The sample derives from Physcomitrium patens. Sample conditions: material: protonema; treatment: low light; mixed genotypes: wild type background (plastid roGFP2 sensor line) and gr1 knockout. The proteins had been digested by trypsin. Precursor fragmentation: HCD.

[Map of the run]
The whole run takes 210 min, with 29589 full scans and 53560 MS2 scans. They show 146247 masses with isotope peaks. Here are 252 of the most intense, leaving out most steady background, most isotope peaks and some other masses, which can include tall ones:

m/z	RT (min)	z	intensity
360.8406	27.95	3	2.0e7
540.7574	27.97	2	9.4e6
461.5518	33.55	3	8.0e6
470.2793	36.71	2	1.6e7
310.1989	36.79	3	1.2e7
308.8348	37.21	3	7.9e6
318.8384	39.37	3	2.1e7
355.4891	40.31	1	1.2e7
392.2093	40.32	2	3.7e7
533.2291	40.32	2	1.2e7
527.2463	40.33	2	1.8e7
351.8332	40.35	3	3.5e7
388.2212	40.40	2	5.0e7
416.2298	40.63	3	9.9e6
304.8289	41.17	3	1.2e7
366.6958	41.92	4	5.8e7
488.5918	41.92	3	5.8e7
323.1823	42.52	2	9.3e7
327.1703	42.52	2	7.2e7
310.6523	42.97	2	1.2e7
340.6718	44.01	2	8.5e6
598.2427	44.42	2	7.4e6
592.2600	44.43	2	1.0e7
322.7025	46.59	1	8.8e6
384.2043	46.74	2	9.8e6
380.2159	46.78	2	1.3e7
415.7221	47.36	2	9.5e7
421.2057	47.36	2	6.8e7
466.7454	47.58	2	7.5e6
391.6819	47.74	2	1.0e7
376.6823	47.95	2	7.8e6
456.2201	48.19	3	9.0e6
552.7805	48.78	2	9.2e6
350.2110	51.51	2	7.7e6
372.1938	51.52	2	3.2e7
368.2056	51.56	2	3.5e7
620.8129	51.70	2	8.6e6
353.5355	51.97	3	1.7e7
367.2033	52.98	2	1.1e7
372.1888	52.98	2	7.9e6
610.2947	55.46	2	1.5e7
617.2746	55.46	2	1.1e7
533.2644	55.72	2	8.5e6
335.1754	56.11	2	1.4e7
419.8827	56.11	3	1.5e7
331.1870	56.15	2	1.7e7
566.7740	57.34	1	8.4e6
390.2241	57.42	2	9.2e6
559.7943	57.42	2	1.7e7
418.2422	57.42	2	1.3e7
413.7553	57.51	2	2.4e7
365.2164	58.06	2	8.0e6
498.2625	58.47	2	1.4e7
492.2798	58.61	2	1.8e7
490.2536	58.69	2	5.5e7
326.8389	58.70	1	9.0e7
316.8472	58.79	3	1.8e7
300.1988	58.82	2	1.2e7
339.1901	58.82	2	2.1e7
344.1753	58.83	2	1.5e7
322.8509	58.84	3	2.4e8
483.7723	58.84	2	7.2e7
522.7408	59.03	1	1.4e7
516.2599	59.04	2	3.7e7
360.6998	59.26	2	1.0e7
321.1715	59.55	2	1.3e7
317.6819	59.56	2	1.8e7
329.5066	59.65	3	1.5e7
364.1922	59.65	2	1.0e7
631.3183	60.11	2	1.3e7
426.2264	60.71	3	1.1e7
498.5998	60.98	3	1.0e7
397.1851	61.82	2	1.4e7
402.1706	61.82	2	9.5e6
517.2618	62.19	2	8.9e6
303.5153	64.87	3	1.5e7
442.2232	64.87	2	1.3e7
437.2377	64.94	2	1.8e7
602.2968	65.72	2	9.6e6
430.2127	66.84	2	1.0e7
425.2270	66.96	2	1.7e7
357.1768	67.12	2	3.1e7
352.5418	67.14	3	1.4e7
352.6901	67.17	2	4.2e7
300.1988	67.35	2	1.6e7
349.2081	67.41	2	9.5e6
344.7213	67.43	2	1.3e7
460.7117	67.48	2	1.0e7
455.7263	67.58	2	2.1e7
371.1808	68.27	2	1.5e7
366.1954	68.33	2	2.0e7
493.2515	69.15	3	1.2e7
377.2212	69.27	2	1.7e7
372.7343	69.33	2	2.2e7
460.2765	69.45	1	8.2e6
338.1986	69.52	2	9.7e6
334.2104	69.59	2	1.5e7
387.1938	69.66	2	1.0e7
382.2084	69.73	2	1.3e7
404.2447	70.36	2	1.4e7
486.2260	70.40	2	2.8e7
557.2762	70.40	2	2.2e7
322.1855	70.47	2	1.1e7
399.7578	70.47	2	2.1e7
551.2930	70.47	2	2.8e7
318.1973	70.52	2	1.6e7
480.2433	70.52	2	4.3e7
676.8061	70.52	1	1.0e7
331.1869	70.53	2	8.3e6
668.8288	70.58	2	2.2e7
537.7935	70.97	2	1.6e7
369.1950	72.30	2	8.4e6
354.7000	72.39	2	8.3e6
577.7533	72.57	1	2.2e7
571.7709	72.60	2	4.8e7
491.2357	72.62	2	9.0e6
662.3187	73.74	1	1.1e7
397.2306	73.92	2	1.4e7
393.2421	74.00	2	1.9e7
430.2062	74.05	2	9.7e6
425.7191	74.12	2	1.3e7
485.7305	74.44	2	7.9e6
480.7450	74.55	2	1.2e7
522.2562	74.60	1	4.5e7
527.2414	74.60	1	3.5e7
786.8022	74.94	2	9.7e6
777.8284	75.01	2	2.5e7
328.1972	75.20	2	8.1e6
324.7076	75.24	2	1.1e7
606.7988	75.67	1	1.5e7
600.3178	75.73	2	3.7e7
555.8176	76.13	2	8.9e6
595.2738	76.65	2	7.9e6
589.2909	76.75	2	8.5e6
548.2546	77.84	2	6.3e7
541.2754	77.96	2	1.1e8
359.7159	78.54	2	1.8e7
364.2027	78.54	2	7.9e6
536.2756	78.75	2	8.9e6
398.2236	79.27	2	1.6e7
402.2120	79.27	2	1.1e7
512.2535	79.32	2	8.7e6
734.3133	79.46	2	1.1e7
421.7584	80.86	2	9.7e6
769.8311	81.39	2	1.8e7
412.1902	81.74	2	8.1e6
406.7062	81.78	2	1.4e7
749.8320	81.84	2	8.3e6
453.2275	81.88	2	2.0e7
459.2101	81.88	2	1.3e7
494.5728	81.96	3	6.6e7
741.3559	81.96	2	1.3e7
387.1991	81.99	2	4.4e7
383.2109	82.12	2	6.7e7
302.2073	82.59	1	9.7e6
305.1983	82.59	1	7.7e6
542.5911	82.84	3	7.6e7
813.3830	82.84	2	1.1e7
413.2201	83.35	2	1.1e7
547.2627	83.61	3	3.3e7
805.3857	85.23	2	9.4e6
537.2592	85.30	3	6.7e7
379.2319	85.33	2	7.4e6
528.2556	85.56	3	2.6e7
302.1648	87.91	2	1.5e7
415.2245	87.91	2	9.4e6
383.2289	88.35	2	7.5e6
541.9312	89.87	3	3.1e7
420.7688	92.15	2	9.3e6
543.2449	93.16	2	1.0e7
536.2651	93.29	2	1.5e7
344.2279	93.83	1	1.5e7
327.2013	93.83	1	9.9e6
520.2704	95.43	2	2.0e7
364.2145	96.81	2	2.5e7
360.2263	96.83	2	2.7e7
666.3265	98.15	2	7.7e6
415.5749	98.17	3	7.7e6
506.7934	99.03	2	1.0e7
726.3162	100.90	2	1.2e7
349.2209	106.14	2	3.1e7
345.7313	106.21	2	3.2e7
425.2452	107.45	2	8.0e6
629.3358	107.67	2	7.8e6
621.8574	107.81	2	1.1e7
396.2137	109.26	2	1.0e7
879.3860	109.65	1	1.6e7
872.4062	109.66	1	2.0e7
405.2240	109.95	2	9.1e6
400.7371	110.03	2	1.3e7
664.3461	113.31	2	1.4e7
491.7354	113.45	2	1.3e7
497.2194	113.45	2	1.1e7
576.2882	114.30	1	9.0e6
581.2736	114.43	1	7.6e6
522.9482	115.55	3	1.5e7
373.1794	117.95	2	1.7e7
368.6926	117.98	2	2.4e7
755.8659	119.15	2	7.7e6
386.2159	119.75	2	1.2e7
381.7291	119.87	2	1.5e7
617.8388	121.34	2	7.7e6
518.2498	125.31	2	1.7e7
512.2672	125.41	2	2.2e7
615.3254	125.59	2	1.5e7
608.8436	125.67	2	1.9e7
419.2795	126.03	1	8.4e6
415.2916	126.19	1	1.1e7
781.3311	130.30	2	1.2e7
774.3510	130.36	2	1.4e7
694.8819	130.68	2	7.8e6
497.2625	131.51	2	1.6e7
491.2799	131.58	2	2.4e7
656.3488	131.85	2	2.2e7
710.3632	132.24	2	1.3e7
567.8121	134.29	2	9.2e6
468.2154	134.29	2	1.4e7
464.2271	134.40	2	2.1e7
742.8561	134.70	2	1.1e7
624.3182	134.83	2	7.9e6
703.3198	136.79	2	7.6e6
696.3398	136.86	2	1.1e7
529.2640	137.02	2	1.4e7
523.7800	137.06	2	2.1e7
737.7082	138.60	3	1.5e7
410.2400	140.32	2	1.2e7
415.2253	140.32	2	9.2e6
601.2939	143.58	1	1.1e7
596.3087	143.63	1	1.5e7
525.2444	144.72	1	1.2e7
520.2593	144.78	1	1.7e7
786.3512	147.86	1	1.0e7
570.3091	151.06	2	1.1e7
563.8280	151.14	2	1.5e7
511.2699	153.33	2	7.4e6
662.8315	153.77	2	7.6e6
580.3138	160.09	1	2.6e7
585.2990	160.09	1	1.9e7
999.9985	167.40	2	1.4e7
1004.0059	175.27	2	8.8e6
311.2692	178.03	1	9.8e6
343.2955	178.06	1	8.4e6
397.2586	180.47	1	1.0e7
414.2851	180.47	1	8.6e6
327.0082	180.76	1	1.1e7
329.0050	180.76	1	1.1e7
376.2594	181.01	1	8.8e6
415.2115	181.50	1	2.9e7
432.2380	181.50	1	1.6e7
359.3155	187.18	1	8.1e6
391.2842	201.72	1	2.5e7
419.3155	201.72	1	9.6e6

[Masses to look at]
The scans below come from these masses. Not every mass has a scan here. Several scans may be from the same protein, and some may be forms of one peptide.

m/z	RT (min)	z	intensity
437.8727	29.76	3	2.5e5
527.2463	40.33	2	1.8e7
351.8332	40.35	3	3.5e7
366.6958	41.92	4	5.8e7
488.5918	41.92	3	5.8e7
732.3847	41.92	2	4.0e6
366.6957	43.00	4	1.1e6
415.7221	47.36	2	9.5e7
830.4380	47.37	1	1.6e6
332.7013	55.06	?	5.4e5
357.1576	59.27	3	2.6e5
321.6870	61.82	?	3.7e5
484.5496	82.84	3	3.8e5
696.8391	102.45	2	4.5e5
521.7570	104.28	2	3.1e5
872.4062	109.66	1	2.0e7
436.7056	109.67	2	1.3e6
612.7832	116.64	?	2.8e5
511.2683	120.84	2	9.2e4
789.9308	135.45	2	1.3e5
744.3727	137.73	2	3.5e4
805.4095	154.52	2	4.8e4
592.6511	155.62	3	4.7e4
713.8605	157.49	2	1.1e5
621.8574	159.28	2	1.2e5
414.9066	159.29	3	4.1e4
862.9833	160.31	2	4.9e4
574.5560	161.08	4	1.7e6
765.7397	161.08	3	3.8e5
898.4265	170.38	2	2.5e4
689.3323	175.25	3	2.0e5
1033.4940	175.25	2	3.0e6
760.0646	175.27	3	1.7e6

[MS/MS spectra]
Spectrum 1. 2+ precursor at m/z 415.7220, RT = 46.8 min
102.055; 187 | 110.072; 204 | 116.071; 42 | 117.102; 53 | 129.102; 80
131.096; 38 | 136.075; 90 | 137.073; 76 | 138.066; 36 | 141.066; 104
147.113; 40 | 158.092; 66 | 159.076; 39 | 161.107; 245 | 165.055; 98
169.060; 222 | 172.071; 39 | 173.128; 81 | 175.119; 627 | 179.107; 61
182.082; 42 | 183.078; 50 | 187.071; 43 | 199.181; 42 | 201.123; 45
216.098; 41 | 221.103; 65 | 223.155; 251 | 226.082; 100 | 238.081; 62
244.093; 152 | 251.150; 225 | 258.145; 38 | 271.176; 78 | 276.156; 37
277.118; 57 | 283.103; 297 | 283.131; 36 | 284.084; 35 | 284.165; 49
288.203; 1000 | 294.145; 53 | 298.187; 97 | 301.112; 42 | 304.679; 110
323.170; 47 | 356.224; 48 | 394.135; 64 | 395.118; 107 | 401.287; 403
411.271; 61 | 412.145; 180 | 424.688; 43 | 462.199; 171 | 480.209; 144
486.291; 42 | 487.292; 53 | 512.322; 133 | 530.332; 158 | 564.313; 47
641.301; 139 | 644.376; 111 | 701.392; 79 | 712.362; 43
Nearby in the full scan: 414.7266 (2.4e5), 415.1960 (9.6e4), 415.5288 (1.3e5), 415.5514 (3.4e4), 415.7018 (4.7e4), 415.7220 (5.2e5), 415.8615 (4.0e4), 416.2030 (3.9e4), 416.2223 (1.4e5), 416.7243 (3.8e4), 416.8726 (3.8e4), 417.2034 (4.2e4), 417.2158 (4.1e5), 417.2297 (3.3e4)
Best candidate: EGNEIIR (0.99)
Identified fragments:
102.055 a1
158.092 y1-NH3
159.076 a2
169.060 b2-H2O
172.071 internal-GN
175.119 y1
187.071 b2
216.098 internal-NE-CO
226.082 internal-NE-H2O
244.093 internal-NE
271.176 y2-NH3
283.103 b3-H2O
284.084 b3-NH3
288.203 y2
301.112 b3
401.287 y3
412.145 b4-H2O
512.322 y4-H2O
530.332 y4
644.376 y5
701.392 y6

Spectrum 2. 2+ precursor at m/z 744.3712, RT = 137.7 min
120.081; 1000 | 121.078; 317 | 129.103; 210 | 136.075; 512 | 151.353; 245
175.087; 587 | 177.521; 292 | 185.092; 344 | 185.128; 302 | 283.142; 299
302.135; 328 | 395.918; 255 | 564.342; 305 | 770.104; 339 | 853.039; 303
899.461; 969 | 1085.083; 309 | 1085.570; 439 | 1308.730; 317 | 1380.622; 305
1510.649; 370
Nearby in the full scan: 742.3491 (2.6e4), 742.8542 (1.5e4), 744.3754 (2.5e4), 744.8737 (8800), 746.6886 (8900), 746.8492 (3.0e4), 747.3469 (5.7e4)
Best candidate: EATTSVGYDYLLR (0.80)
Identified fragments:
136.075 Y immonium
302.135 b3
564.342 y4
899.461 y7
1085.570 y9

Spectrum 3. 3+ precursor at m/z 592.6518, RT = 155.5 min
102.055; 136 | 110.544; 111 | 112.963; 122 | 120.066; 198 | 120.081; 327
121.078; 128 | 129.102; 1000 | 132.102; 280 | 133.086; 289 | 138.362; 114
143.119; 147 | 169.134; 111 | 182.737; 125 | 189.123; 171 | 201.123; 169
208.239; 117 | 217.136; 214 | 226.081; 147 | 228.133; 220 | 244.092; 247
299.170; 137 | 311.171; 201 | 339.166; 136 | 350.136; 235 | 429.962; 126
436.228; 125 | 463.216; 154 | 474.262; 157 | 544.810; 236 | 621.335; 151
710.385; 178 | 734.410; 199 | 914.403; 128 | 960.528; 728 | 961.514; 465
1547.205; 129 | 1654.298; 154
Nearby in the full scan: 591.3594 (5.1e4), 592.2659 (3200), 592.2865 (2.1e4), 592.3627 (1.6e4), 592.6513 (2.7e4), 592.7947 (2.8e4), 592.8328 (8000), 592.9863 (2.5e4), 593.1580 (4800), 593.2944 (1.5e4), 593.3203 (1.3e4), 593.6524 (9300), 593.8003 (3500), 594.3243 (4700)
Best candidate: ENIMSLKPELFEGLR (0.99)
Identified fragments:
102.055 a1
120.081 F immonium
226.081 b2-H2O
244.092 b2
311.171 y5++
339.166 b3-H2O
474.262 y4
544.810 y9++
621.335 y5
710.385 y12++
734.410 y6
960.528 y8

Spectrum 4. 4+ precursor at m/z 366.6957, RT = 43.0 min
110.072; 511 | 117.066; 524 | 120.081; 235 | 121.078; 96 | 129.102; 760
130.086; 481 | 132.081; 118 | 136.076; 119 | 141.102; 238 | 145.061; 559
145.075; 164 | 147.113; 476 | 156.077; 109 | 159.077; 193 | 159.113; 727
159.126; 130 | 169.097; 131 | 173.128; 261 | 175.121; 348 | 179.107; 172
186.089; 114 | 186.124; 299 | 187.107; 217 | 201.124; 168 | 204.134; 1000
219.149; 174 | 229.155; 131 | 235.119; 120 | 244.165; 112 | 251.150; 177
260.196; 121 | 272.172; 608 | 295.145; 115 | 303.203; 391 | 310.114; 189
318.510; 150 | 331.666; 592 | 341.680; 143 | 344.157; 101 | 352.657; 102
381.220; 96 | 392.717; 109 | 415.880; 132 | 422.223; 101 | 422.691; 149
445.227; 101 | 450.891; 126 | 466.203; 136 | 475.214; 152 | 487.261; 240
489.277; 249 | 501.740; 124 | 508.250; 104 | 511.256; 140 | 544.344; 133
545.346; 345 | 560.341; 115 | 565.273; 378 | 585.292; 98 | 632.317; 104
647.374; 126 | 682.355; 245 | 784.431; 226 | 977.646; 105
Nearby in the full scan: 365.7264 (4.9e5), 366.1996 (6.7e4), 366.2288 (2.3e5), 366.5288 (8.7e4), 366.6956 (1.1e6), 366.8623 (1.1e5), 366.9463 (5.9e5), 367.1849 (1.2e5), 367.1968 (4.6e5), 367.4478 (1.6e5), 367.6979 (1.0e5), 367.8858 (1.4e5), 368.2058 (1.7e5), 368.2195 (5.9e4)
Best candidate: LSGGDHIHSGTVVGK (0.99)
Identified fragments:
110.072 H immonium
129.102 y1-H2O
130.086 y1-NH3
147.113 y1
173.128 a2
186.124 y2-H2O
187.107 y2-NH3
201.124 b2
204.134 y2
303.203 y3
310.114 internal-GDH
331.666 b7-H2O++
392.717 y8++
560.341 y6
647.374 y7
784.431 y8

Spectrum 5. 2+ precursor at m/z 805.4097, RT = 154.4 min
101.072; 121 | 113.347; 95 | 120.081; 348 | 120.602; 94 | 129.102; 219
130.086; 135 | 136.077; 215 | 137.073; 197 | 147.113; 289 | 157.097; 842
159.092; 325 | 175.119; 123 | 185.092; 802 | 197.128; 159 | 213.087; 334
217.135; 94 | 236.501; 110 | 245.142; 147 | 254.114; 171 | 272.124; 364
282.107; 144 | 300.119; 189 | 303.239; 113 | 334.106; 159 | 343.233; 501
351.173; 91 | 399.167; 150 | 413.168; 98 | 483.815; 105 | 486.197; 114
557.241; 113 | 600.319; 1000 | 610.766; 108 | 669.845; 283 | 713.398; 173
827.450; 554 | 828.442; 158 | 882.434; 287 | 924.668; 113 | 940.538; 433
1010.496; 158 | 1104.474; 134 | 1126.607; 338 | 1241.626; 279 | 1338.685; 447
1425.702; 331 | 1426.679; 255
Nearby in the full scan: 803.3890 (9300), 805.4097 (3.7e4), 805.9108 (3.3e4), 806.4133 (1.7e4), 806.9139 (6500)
Best candidate: SPSPDWLNLPC[Carbamidomethyl]PVK (0.99)
Identified fragments:
129.102 y1-H2O
130.086 y1-NH3
147.113 y1
157.097 a2
159.092 W immonium
185.092 b2
197.128 internal-PV
213.087 internal-PD
254.114 b3-H2O
272.124 b3
282.107 internal-SPD-H2O
300.119 internal-SPD
343.233 y3
351.173 b4-H2O
399.167 internal-PDW
486.197 internal-SPDW
600.319 y5
669.845 y11++
713.398 y6
827.450 y7
940.538 y8
1010.496 b9
1126.607 y9
1241.626 y10
1338.685 y11
1425.702 y12

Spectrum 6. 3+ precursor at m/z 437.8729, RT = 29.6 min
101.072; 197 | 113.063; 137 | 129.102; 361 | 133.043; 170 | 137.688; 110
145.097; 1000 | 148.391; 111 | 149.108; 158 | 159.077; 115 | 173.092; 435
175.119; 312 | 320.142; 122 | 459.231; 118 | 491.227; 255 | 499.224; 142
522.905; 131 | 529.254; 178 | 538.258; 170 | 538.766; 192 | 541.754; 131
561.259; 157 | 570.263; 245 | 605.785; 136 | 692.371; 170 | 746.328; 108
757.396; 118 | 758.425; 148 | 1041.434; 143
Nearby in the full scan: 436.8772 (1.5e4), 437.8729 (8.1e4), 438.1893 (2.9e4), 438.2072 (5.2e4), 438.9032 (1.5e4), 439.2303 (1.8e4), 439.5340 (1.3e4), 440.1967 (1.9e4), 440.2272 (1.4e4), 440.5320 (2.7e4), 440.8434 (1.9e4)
Best candidate: TAGTC[Carbamidomethyl]EEM[Oxidation]IKR (0.99)
Identified fragments:
133.043 C(cam) immonium
145.097 a2
159.077 internal-GT
173.092 b2
175.119 y1
459.231 y7-CH4SO++
491.227 y7++
541.754 y8++
561.259 y9-H2O++
570.263 y9++
605.785 y10++
692.371 y5

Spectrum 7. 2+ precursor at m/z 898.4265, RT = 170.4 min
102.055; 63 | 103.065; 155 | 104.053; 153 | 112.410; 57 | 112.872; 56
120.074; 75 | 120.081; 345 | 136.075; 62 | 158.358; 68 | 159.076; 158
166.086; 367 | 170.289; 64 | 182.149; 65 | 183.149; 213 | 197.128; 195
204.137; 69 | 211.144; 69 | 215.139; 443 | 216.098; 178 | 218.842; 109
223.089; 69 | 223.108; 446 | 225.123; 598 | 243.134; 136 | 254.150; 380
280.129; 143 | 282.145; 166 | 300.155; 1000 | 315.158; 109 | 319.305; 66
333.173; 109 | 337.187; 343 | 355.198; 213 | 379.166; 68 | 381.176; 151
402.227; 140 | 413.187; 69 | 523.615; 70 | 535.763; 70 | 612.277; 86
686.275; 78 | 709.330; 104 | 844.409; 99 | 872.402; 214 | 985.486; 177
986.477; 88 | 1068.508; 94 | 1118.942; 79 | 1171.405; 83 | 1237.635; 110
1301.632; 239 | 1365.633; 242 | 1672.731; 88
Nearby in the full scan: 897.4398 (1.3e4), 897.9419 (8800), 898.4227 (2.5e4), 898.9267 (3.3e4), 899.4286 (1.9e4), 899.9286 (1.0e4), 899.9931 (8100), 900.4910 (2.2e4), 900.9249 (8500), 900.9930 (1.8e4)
Best candidate: ELGMPIVM[Oxidation]HDYLTGGF (0.90)
Identified fragments:
102.055 a1
104.053 M immonium
120.081 F immonium
136.075 Y immonium
159.076 internal-TG
166.086 y1
183.149 internal-PI-CO
211.144 internal-PI
215.139 a2
216.098 internal-TGG
223.108 y2
225.123 b2-H2O
243.134 b2
280.129 y3
282.145 b3-H2O
300.155 b3
381.176 y4
413.187 b4-H2O
709.330 internal-PIVM[Oxidation]HD

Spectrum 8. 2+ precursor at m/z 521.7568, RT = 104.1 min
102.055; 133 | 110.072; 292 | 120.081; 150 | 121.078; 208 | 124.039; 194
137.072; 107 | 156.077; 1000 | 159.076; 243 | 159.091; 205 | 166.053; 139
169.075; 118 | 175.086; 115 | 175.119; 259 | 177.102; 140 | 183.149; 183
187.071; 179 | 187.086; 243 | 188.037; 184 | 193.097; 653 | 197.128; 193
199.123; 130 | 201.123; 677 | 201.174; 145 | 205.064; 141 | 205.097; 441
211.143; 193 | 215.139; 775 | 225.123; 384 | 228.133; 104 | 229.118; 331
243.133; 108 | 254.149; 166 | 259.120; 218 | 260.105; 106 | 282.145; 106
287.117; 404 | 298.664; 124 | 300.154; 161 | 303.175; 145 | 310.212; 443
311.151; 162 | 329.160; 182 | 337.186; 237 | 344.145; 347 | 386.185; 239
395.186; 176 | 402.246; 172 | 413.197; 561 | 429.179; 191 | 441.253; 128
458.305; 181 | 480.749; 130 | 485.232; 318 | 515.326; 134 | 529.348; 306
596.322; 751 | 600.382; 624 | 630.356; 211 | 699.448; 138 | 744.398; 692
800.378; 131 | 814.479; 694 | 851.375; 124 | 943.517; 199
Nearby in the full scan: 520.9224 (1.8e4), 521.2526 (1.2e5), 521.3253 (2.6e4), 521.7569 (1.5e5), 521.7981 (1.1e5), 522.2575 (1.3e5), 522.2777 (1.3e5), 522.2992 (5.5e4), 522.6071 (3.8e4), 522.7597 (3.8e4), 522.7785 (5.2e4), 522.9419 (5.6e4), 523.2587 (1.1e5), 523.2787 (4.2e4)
Best candidate: ELGM[Oxidation]PIVMH (0.99)
Identified fragments:
102.055 a1
110.072 H immonium
156.077 y1
215.139 a2
225.123 b2-H2O
243.133 b2
282.145 b3-H2O
287.117 y2
298.664 y5++
300.154 b3
310.212 internal-PIV
386.185 y3
429.179 b4-H2O
441.253 internal-PIVM
596.322 y5
800.378 y7

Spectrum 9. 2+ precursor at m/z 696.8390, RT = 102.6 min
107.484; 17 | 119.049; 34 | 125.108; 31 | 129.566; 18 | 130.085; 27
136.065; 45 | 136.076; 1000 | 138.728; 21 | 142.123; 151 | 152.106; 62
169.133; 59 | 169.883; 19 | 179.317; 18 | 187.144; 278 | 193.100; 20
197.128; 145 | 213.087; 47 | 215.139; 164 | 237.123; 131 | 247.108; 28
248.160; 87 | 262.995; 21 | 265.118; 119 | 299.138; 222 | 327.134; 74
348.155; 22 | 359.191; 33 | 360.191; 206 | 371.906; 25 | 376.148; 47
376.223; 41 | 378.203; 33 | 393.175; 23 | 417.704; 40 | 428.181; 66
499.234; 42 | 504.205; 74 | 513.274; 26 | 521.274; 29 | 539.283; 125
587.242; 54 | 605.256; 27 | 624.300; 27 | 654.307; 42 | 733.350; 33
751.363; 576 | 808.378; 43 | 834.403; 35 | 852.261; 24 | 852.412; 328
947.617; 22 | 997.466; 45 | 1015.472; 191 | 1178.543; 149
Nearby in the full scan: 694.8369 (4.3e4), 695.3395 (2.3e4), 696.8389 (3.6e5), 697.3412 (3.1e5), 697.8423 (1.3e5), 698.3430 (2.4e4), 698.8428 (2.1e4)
Best candidate: LTYYTPDYQTK (0.99)
Identified fragments:
130.085 y1-NH3
136.076 Y immonium
187.144 a2
197.128 b2-H2O
213.087 internal-PD
215.139 b2
237.123 internal-TY-CO
247.108 internal-TY-H2O
248.160 y2
265.118 internal-TY
299.138 internal-YY-CO
327.134 internal-YY
359.191 y3-NH3
360.191 b3-H2O
376.148 internal-PDY
376.223 y3
378.203 b3
393.175 internal-YQT
417.704 y7-H2O++
428.181 internal-TYY
499.234 y8-H2O++
521.274 y4-H2O
539.283 y4
605.256 internal-PDYQT
624.300 b5-H2O
654.307 y5
733.350 y6-H2O
751.363 y6
834.403 y7-H2O
852.412 y7
997.466 y8-H2O
1015.472 y8
1178.543 y9

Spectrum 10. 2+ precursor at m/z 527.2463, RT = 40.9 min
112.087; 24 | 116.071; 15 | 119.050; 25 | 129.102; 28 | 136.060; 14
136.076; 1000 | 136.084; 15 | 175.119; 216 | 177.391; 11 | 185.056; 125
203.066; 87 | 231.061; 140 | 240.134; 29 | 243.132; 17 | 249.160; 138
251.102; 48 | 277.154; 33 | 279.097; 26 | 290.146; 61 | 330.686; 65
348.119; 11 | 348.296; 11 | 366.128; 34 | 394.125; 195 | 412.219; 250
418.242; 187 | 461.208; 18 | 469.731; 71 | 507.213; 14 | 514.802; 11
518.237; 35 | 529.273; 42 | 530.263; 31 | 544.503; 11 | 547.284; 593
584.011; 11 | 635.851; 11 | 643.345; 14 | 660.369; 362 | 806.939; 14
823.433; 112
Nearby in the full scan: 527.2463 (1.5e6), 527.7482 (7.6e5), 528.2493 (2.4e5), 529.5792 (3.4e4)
Best candidate: DDYIEKDR (0.99)
Identified fragments:
112.087 R-NH3 immonium
136.076 Y immonium
175.119 y1
203.066 a2
231.061 b2
243.132 internal-IE
249.160 internal-YI-CO
251.102 internal-DY-CO
277.154 internal-YI
279.097 internal-DY
290.146 y2
330.686 y5++
366.128 a3
394.125 b3
412.219 y6++
418.242 y3
469.731 y7++
507.213 b4
518.237 p-H2O++
529.273 y4-H2O
547.284 y4
643.345 y5-NH3
660.369 y5
823.433 y6

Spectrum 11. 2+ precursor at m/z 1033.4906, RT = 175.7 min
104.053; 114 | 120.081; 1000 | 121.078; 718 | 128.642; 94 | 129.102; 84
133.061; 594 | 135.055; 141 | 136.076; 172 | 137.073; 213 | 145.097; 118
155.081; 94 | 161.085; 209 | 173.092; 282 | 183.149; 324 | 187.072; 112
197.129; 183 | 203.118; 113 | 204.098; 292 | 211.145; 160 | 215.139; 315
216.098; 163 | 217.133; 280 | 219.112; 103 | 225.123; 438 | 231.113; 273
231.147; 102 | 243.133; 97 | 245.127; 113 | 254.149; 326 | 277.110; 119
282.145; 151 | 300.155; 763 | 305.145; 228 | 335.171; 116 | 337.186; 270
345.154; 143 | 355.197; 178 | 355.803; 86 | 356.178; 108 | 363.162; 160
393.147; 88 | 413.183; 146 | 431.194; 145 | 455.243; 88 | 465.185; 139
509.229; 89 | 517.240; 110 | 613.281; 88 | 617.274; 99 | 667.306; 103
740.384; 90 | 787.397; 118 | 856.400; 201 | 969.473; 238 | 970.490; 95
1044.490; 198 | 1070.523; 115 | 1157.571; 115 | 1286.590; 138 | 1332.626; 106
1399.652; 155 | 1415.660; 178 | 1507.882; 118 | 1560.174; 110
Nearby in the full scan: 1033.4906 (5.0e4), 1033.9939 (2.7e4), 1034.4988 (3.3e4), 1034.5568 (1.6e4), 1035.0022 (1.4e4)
Best candidate: ELGMPIVMHDYLTGGFTAN (0.99)
Identified fragments:
104.053 M immonium
120.081 F immonium
133.061 y1
136.076 Y immonium
145.097 internal-TA-CO
155.081 internal-TA-H2O
173.092 internal-TA
183.149 internal-PI-CO
187.072 y2-NH3
204.098 y2
211.145 internal-PI
215.139 a2
216.098 internal-TGG
225.123 b2-H2O
243.133 b2
282.145 b3-H2O
300.155 b3
305.145 y3
413.183 b4-H2O
431.194 b4
509.229 y5
667.306 y7
1286.590 b11

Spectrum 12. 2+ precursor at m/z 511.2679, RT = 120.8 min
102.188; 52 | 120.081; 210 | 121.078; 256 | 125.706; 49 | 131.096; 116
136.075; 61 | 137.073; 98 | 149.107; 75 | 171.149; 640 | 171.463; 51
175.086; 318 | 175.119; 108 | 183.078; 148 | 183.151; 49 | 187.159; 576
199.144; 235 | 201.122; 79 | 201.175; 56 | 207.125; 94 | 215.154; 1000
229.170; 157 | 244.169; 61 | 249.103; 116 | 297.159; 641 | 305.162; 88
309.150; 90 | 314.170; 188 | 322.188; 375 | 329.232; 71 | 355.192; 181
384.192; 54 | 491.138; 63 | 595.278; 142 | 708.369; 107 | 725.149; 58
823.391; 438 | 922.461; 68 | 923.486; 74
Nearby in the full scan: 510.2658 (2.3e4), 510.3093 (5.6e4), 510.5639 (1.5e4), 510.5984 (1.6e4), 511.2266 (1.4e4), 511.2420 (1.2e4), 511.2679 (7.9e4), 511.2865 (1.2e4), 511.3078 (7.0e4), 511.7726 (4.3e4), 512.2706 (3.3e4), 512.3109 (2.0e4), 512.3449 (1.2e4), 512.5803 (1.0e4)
Best candidate: VVDLSADFR (0.99)
Identified fragments:
120.081 F immonium
171.149 a2
175.119 y1
199.144 b2
305.162 y2-NH3
314.170 b3
322.188 y2
595.278 y5
708.369 y6
823.391 y7
922.461 y8

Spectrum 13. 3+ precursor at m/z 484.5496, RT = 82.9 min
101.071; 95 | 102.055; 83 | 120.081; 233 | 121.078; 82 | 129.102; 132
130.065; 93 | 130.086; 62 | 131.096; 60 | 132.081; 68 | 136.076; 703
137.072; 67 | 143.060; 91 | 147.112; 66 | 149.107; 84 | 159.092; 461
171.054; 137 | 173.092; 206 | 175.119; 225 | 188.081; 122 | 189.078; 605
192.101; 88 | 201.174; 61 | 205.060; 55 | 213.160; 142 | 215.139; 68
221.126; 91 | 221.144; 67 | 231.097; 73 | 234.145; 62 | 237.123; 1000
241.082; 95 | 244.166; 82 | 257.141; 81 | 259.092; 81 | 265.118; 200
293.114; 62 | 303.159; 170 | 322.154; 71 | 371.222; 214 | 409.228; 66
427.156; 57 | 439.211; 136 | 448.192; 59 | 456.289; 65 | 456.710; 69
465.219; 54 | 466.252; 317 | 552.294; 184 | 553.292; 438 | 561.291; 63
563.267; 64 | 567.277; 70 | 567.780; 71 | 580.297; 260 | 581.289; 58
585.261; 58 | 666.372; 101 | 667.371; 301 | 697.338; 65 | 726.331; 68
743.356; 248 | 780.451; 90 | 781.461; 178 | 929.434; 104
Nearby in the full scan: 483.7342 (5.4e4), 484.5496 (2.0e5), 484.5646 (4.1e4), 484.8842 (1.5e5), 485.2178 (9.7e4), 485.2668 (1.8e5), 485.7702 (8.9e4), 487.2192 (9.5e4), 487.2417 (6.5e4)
Best candidate: TYEEWYNGPHR (0.99)
Identified fragments:
102.055 E immonium
136.076 Y immonium
159.092 W immonium
175.119 y1
231.097 internal-EE-CO
237.123 a2
241.082 internal-EE-H2O
259.092 internal-EE
265.118 b2
293.114 internal-YE
409.228 y3
456.710 y7-NH3++
465.219 y7++
466.252 y4
563.267 y5-NH3
580.297 y5
585.261 y9-H2O++
726.331 y6-NH3
743.356 y6
929.434 y7

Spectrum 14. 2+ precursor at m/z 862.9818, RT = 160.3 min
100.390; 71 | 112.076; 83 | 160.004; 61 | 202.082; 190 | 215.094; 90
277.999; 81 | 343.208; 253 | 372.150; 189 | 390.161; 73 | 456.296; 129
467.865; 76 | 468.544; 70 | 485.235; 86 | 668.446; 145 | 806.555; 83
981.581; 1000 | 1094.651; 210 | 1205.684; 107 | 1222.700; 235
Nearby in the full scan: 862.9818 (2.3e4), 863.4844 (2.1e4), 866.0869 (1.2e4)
Best candidate: SNSTIQLPTDLVLPAR (0.99)
Identified fragments:
202.082 b2
343.208 y3
372.150 b4-H2O
390.161 b4
456.296 y4
485.235 b5-H2O
668.446 y6
981.581 y9
1094.651 y10
1205.684 y11-NH3
1222.700 y11

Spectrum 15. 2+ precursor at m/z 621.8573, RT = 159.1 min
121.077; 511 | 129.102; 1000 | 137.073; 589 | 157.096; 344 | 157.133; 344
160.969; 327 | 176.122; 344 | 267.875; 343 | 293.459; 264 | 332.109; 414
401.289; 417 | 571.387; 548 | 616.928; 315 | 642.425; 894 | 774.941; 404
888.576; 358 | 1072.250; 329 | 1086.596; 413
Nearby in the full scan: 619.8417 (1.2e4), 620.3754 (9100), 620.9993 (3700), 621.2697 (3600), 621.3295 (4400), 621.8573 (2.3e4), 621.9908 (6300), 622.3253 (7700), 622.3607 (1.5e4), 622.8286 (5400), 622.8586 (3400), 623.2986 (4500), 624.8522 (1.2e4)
Best candidate: GVTDDLAGIIIR (0.90)
Identified fragments:
129.102 a2
157.096 b2
332.109 internal-TDD
401.289 y3
571.387 y5
642.425 y6

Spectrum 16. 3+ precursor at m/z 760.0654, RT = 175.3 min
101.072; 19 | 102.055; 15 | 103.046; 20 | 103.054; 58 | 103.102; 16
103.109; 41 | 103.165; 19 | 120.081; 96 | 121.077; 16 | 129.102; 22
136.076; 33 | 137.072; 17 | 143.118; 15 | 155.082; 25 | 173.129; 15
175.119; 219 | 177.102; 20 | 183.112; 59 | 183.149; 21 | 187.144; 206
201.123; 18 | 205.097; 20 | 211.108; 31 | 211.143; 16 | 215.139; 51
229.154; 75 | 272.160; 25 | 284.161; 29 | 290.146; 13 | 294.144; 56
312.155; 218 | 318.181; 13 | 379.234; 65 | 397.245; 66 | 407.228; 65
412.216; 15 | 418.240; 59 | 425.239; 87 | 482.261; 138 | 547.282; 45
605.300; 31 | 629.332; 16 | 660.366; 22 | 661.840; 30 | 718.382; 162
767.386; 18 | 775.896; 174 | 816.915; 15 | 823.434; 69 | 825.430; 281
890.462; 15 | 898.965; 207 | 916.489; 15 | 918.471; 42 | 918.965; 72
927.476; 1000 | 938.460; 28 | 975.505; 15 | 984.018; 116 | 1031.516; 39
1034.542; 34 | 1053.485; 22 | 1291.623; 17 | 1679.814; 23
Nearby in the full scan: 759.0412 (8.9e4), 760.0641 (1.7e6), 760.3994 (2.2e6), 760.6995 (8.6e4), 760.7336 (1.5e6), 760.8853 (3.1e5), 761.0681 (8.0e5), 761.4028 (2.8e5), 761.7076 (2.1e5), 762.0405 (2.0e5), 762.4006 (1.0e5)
Against scan 10, this peptide measures about 1224.70 Da heavier. Recurring here: scan 10's y1, y2, y3, y4, y5, y6 and y6++.
Best candidate: [Gln->pyro-Glu]-QVTLGFVDLLRDDYIEKDR (0.99)
Identified fragments:
101.072 Q immonium
102.055 E immonium
120.081 F immonium
136.076 Y immonium
173.129 internal-VT-CO
175.119 y1
177.102 internal-GF-CO
183.112 a2
187.144 internal-TL-CO
201.123 internal-VT
205.097 internal-GF
211.108 b2
215.139 internal-TL
272.160 internal-TLG
284.161 a3
290.146 y2
294.144 b3-H2O
312.155 b3
318.181 internal-LGF
397.245 a4
407.228 b4-H2O
412.216 y6++
418.240 y3
425.239 b4
482.261 b5
547.282 y4
605.300 y9++
629.332 b6
660.366 y5
661.840 y10++
718.382 y11++
767.386 y12-NH3++
775.896 y12++
816.915 y13-NH3++
823.434 y6
825.430 y13++
898.965 y14++
918.471 y15-H2O++
918.965 y15-NH3++
927.476 y15++
938.460 y7
975.505 y16-NH3++
984.018 y16++
1034.542 y17++
1053.485 y8

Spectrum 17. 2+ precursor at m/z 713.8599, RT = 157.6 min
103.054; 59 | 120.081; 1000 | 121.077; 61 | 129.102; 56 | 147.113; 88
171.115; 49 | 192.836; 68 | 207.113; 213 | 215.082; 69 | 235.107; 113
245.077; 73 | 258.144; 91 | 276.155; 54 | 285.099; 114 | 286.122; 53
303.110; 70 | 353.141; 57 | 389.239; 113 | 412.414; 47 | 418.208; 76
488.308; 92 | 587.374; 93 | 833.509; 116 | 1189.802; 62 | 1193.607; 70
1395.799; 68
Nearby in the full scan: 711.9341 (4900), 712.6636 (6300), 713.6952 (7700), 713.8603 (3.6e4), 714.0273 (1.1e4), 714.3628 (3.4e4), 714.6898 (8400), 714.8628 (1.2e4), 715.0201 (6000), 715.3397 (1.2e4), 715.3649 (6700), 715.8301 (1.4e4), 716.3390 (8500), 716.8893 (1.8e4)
Best candidate: FSDDEFVVVLEK (0.99)
Identified fragments:
120.081 F immonium
129.102 y1-H2O
147.113 y1
207.113 a2
235.107 b2
245.077 internal-DE
258.144 y2-H2O
276.155 y2
389.239 y3
488.308 y4
587.374 y5
833.509 y7

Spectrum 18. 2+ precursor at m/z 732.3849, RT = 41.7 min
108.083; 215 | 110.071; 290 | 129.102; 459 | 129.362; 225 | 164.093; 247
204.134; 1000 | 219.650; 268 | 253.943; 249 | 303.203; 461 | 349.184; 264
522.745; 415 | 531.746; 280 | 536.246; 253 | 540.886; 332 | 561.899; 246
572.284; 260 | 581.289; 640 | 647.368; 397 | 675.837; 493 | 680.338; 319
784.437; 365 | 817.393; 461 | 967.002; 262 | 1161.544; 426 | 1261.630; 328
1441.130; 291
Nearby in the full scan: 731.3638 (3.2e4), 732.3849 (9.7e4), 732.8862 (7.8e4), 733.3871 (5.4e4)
Same neutral mass as scan 4, in a different charge state. The peaks in common include that scan's y2, y3, y7 and y8.
Best candidate: LSGGDHIHSGTVVGK (0.90)
Identified fragments:
110.071 H immonium
129.102 y1-H2O
204.134 y2
303.203 y3
522.745 b11-H2O++
531.746 b11++
572.284 b12-H2O++
581.289 b12++
647.368 y7
675.837 y14++
680.338 b7
784.437 y8
817.393 b8
1161.544 b12

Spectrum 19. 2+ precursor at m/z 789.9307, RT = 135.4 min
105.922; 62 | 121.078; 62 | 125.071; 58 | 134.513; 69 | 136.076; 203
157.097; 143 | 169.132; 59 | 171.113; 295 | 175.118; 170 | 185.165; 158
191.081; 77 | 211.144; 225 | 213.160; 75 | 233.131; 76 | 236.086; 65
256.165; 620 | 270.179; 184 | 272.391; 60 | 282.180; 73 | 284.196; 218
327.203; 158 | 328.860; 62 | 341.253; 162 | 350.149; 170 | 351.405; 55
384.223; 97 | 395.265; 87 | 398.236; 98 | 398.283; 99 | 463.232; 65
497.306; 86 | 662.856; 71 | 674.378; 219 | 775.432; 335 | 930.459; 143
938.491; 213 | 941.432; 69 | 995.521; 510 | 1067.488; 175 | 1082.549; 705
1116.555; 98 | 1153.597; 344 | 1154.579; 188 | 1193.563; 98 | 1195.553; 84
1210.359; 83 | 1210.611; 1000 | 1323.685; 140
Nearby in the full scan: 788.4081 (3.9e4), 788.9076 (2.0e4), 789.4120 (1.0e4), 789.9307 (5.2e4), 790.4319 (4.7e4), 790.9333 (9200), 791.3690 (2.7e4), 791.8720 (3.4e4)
Best candidate: VGVLGASGYTGSEIIR (0.99)
Identified fragments:
136.076 Y immonium
157.097 b2
171.113 internal-LG
175.118 y1
185.165 internal-VL-CO
213.160 internal-VL
256.165 b3
270.179 internal-GVL
327.203 internal-GVLG
497.306 b6
674.378 y6
775.432 y7
938.491 y8
995.521 y9
1082.549 y10
1153.597 y11
1193.563 y12-NH3
1210.611 y12
1323.685 y13

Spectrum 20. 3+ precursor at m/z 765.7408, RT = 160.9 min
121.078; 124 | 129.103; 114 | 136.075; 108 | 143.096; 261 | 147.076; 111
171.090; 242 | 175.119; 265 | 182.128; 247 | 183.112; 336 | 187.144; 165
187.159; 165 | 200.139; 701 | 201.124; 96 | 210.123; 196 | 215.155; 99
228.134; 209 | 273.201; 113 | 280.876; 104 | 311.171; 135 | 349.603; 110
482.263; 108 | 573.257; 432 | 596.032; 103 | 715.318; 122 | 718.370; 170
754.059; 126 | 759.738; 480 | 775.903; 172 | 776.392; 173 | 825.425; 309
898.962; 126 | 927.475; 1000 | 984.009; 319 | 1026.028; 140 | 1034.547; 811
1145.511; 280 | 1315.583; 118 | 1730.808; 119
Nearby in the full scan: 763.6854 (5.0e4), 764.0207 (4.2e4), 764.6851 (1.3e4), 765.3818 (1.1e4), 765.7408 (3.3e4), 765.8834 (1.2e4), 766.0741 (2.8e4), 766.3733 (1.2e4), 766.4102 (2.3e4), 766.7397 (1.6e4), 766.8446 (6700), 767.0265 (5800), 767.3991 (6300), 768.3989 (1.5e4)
Relative to scan 16, this peptide measures about 17.03 Da heavier. The peaks in common include scan 16's y1, y11++, y12++, y13++, y14++, y15++, y16++ and y17++. Shifted by that mass: scan 16's b2 to 228.134.
Best candidate: QVTLGFVDLLRDDYIEKDR (0.90)
Identified fragments:
136.075 Y immonium
175.119 y1
183.112 internal-VT-H2O
200.139 a2
201.124 internal-VT
210.123 b2-H2O
228.134 b2
311.171 b3-H2O
482.263 b5-NH3
718.370 y11++
759.738 p-H2O+++
775.903 y12++
825.425 y13++
898.962 y14++
927.475 y15++
984.009 y16++
1026.028 y17-NH3++
1034.547 y17++

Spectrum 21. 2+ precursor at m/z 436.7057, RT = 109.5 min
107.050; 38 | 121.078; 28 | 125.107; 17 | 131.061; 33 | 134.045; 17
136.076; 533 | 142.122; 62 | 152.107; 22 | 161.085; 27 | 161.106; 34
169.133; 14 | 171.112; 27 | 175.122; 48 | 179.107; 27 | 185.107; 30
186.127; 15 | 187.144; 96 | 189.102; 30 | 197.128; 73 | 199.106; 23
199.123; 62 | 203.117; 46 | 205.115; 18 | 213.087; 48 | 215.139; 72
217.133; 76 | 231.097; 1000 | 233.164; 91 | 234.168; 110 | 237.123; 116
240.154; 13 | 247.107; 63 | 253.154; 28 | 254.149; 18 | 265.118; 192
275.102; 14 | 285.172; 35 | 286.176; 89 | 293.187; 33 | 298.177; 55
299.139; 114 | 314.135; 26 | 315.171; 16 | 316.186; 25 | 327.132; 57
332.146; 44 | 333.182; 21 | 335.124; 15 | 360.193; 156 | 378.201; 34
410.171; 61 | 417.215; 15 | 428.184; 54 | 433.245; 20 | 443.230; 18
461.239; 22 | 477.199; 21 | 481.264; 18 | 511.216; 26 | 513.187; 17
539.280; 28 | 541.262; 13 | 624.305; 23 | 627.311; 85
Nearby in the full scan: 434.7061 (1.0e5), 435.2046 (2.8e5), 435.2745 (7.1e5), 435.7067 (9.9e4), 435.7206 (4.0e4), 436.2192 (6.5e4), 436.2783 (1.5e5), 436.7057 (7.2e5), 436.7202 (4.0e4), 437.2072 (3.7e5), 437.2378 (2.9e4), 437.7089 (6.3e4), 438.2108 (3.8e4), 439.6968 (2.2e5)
Compared with scan 9, the neutral mass is about 520.27 Da lighter. The peaks in common include scan 9's b2 and b3. Moved by the same mass: that scan's y5 to 134.045 (y1 here), y6 to 231.097 (y2 here), y7 to 332.146 (y3 here).
Best candidate: LTYYTPD (0.95)
Identified fragments:
134.045 y1
136.076 Y immonium
171.112 internal-TP-CO
187.144 a2
197.128 b2-H2O
199.106 internal-TP
213.087 y2-H2O
215.139 b2
231.097 y2
237.123 internal-TY-CO
247.107 internal-TY-H2O
265.118 internal-TY
299.139 internal-YY-CO
314.135 y3-H2O
327.132 internal-YY
332.146 y3
360.193 b3-H2O
378.201 b3
410.171 internal-TYY-H2O
428.184 internal-TYY
477.199 y4-H2O
541.262 b4
624.305 b5-H2O

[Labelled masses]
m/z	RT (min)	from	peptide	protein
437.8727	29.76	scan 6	TAGTC[Carbamidomethyl]EEM[Oxidation]IKR	rbcL
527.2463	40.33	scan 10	DDYIEKDR	rbcL
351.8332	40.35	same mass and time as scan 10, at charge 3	DDYIEKDR	rbcL
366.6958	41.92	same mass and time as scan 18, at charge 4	LSGGDHIHSGTVVGK	rbcL
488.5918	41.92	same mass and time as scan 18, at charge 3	LSGGDHIHSGTVVGK	rbcL
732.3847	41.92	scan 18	LSGGDHIHSGTVVGK	rbcL
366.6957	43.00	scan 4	LSGGDHIHSGTVVGK	rbcL
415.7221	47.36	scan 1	EGNEIIR	rbcL
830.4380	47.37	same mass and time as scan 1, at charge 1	EGNEIIR	rbcL
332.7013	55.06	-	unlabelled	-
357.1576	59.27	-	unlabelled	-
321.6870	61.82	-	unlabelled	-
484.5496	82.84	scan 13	TYEEWYNGPHR	Probable N-acetyl-gamma-glutamyl-phosphate reductase, chloroplastic (A0A2K1IHC2)
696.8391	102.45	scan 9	LTYYTPDYQTK	rbcL
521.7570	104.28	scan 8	ELGM[Oxidation]PIVMH	rbcL
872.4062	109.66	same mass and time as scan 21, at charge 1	LTYYTPD	rbcL
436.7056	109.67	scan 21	LTYYTPD	rbcL
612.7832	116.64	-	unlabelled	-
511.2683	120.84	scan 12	VVDLSADFR	Probable N-acetyl-gamma-glutamyl-phosphate reductase, chloroplastic (A0A2K1IHC2)
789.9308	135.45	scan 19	VGVLGASGYTGSEIIR	Probable N-acetyl-gamma-glutamyl-phosphate reductase, chloroplastic (A0A2K1IHC2)
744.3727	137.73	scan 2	EATTSVGYDYLLR (uncertain)	Uncharacterized protein (A9TY07), if the peptide is right
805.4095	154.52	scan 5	SPSPDWLNLPC[Carbamidomethyl]PVK	Uncharacterized protein (A9TY07)
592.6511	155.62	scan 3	ENIMSLKPELFEGLR	Uncharacterized protein (A9TY07)
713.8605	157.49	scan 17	FSDDEFVVVLEK	Probable N-acetyl-gamma-glutamyl-phosphate reductase, chloroplastic (A0A2K1IHC2)
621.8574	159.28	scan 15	GVTDDLAGIIIR	protein-serine/threonine phosphatase (A9SWS6)
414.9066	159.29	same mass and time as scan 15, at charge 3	GVTDDLAGIIIR	protein-serine/threonine phosphatase (A9SWS6)
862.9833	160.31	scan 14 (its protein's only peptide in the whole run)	SNSTIQLPTDLVLPAR	Peroxiredoxin-like 2A (A0A2K1KJG9) (rests on one peptide)
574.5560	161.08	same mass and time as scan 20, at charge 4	QVTLGFVDLLRDDYIEKDR	rbcL
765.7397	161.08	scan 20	QVTLGFVDLLRDDYIEKDR	rbcL
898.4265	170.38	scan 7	ELGMPIVM[Oxidation]HDYLTGGF	rbcL
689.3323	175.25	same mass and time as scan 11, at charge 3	ELGMPIVMHDYLTGGFTAN	rbcL
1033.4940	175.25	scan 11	ELGMPIVMHDYLTGGFTAN	rbcL
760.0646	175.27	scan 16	[Gln->pyro-Glu]-QVTLGFVDLLRDDYIEKDR	rbcL

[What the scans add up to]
- Scans 1, 4, 6, 7, 8, 9, 10, 11, 16, 18, 20 and 21: 10 peptides of Ribulose bisphosphate carboxylase large chain (rbcL, P34915). These scans cover residues 22-32, 243-253, 259-277, 320-334, 340-358 and 440-446 of its 475 residues.
- Scans 3 and 5: 2 peptides of Uncharacterized protein (LOC112275033, A9TY07). These scans cover residues 16-29 and 36-50 of its 306 residues. Scan 2 may belong here too.
- Scans 12, 13, 17 and 19: 4 peptides of Probable N-acetyl-gamma-glutamyl-phosphate reductase, chloroplastic (LOC112276744, A0A2K1IHC2). These scans cover residues 73-88, 162-170, 176-186 and 334-345 of its 413 residues.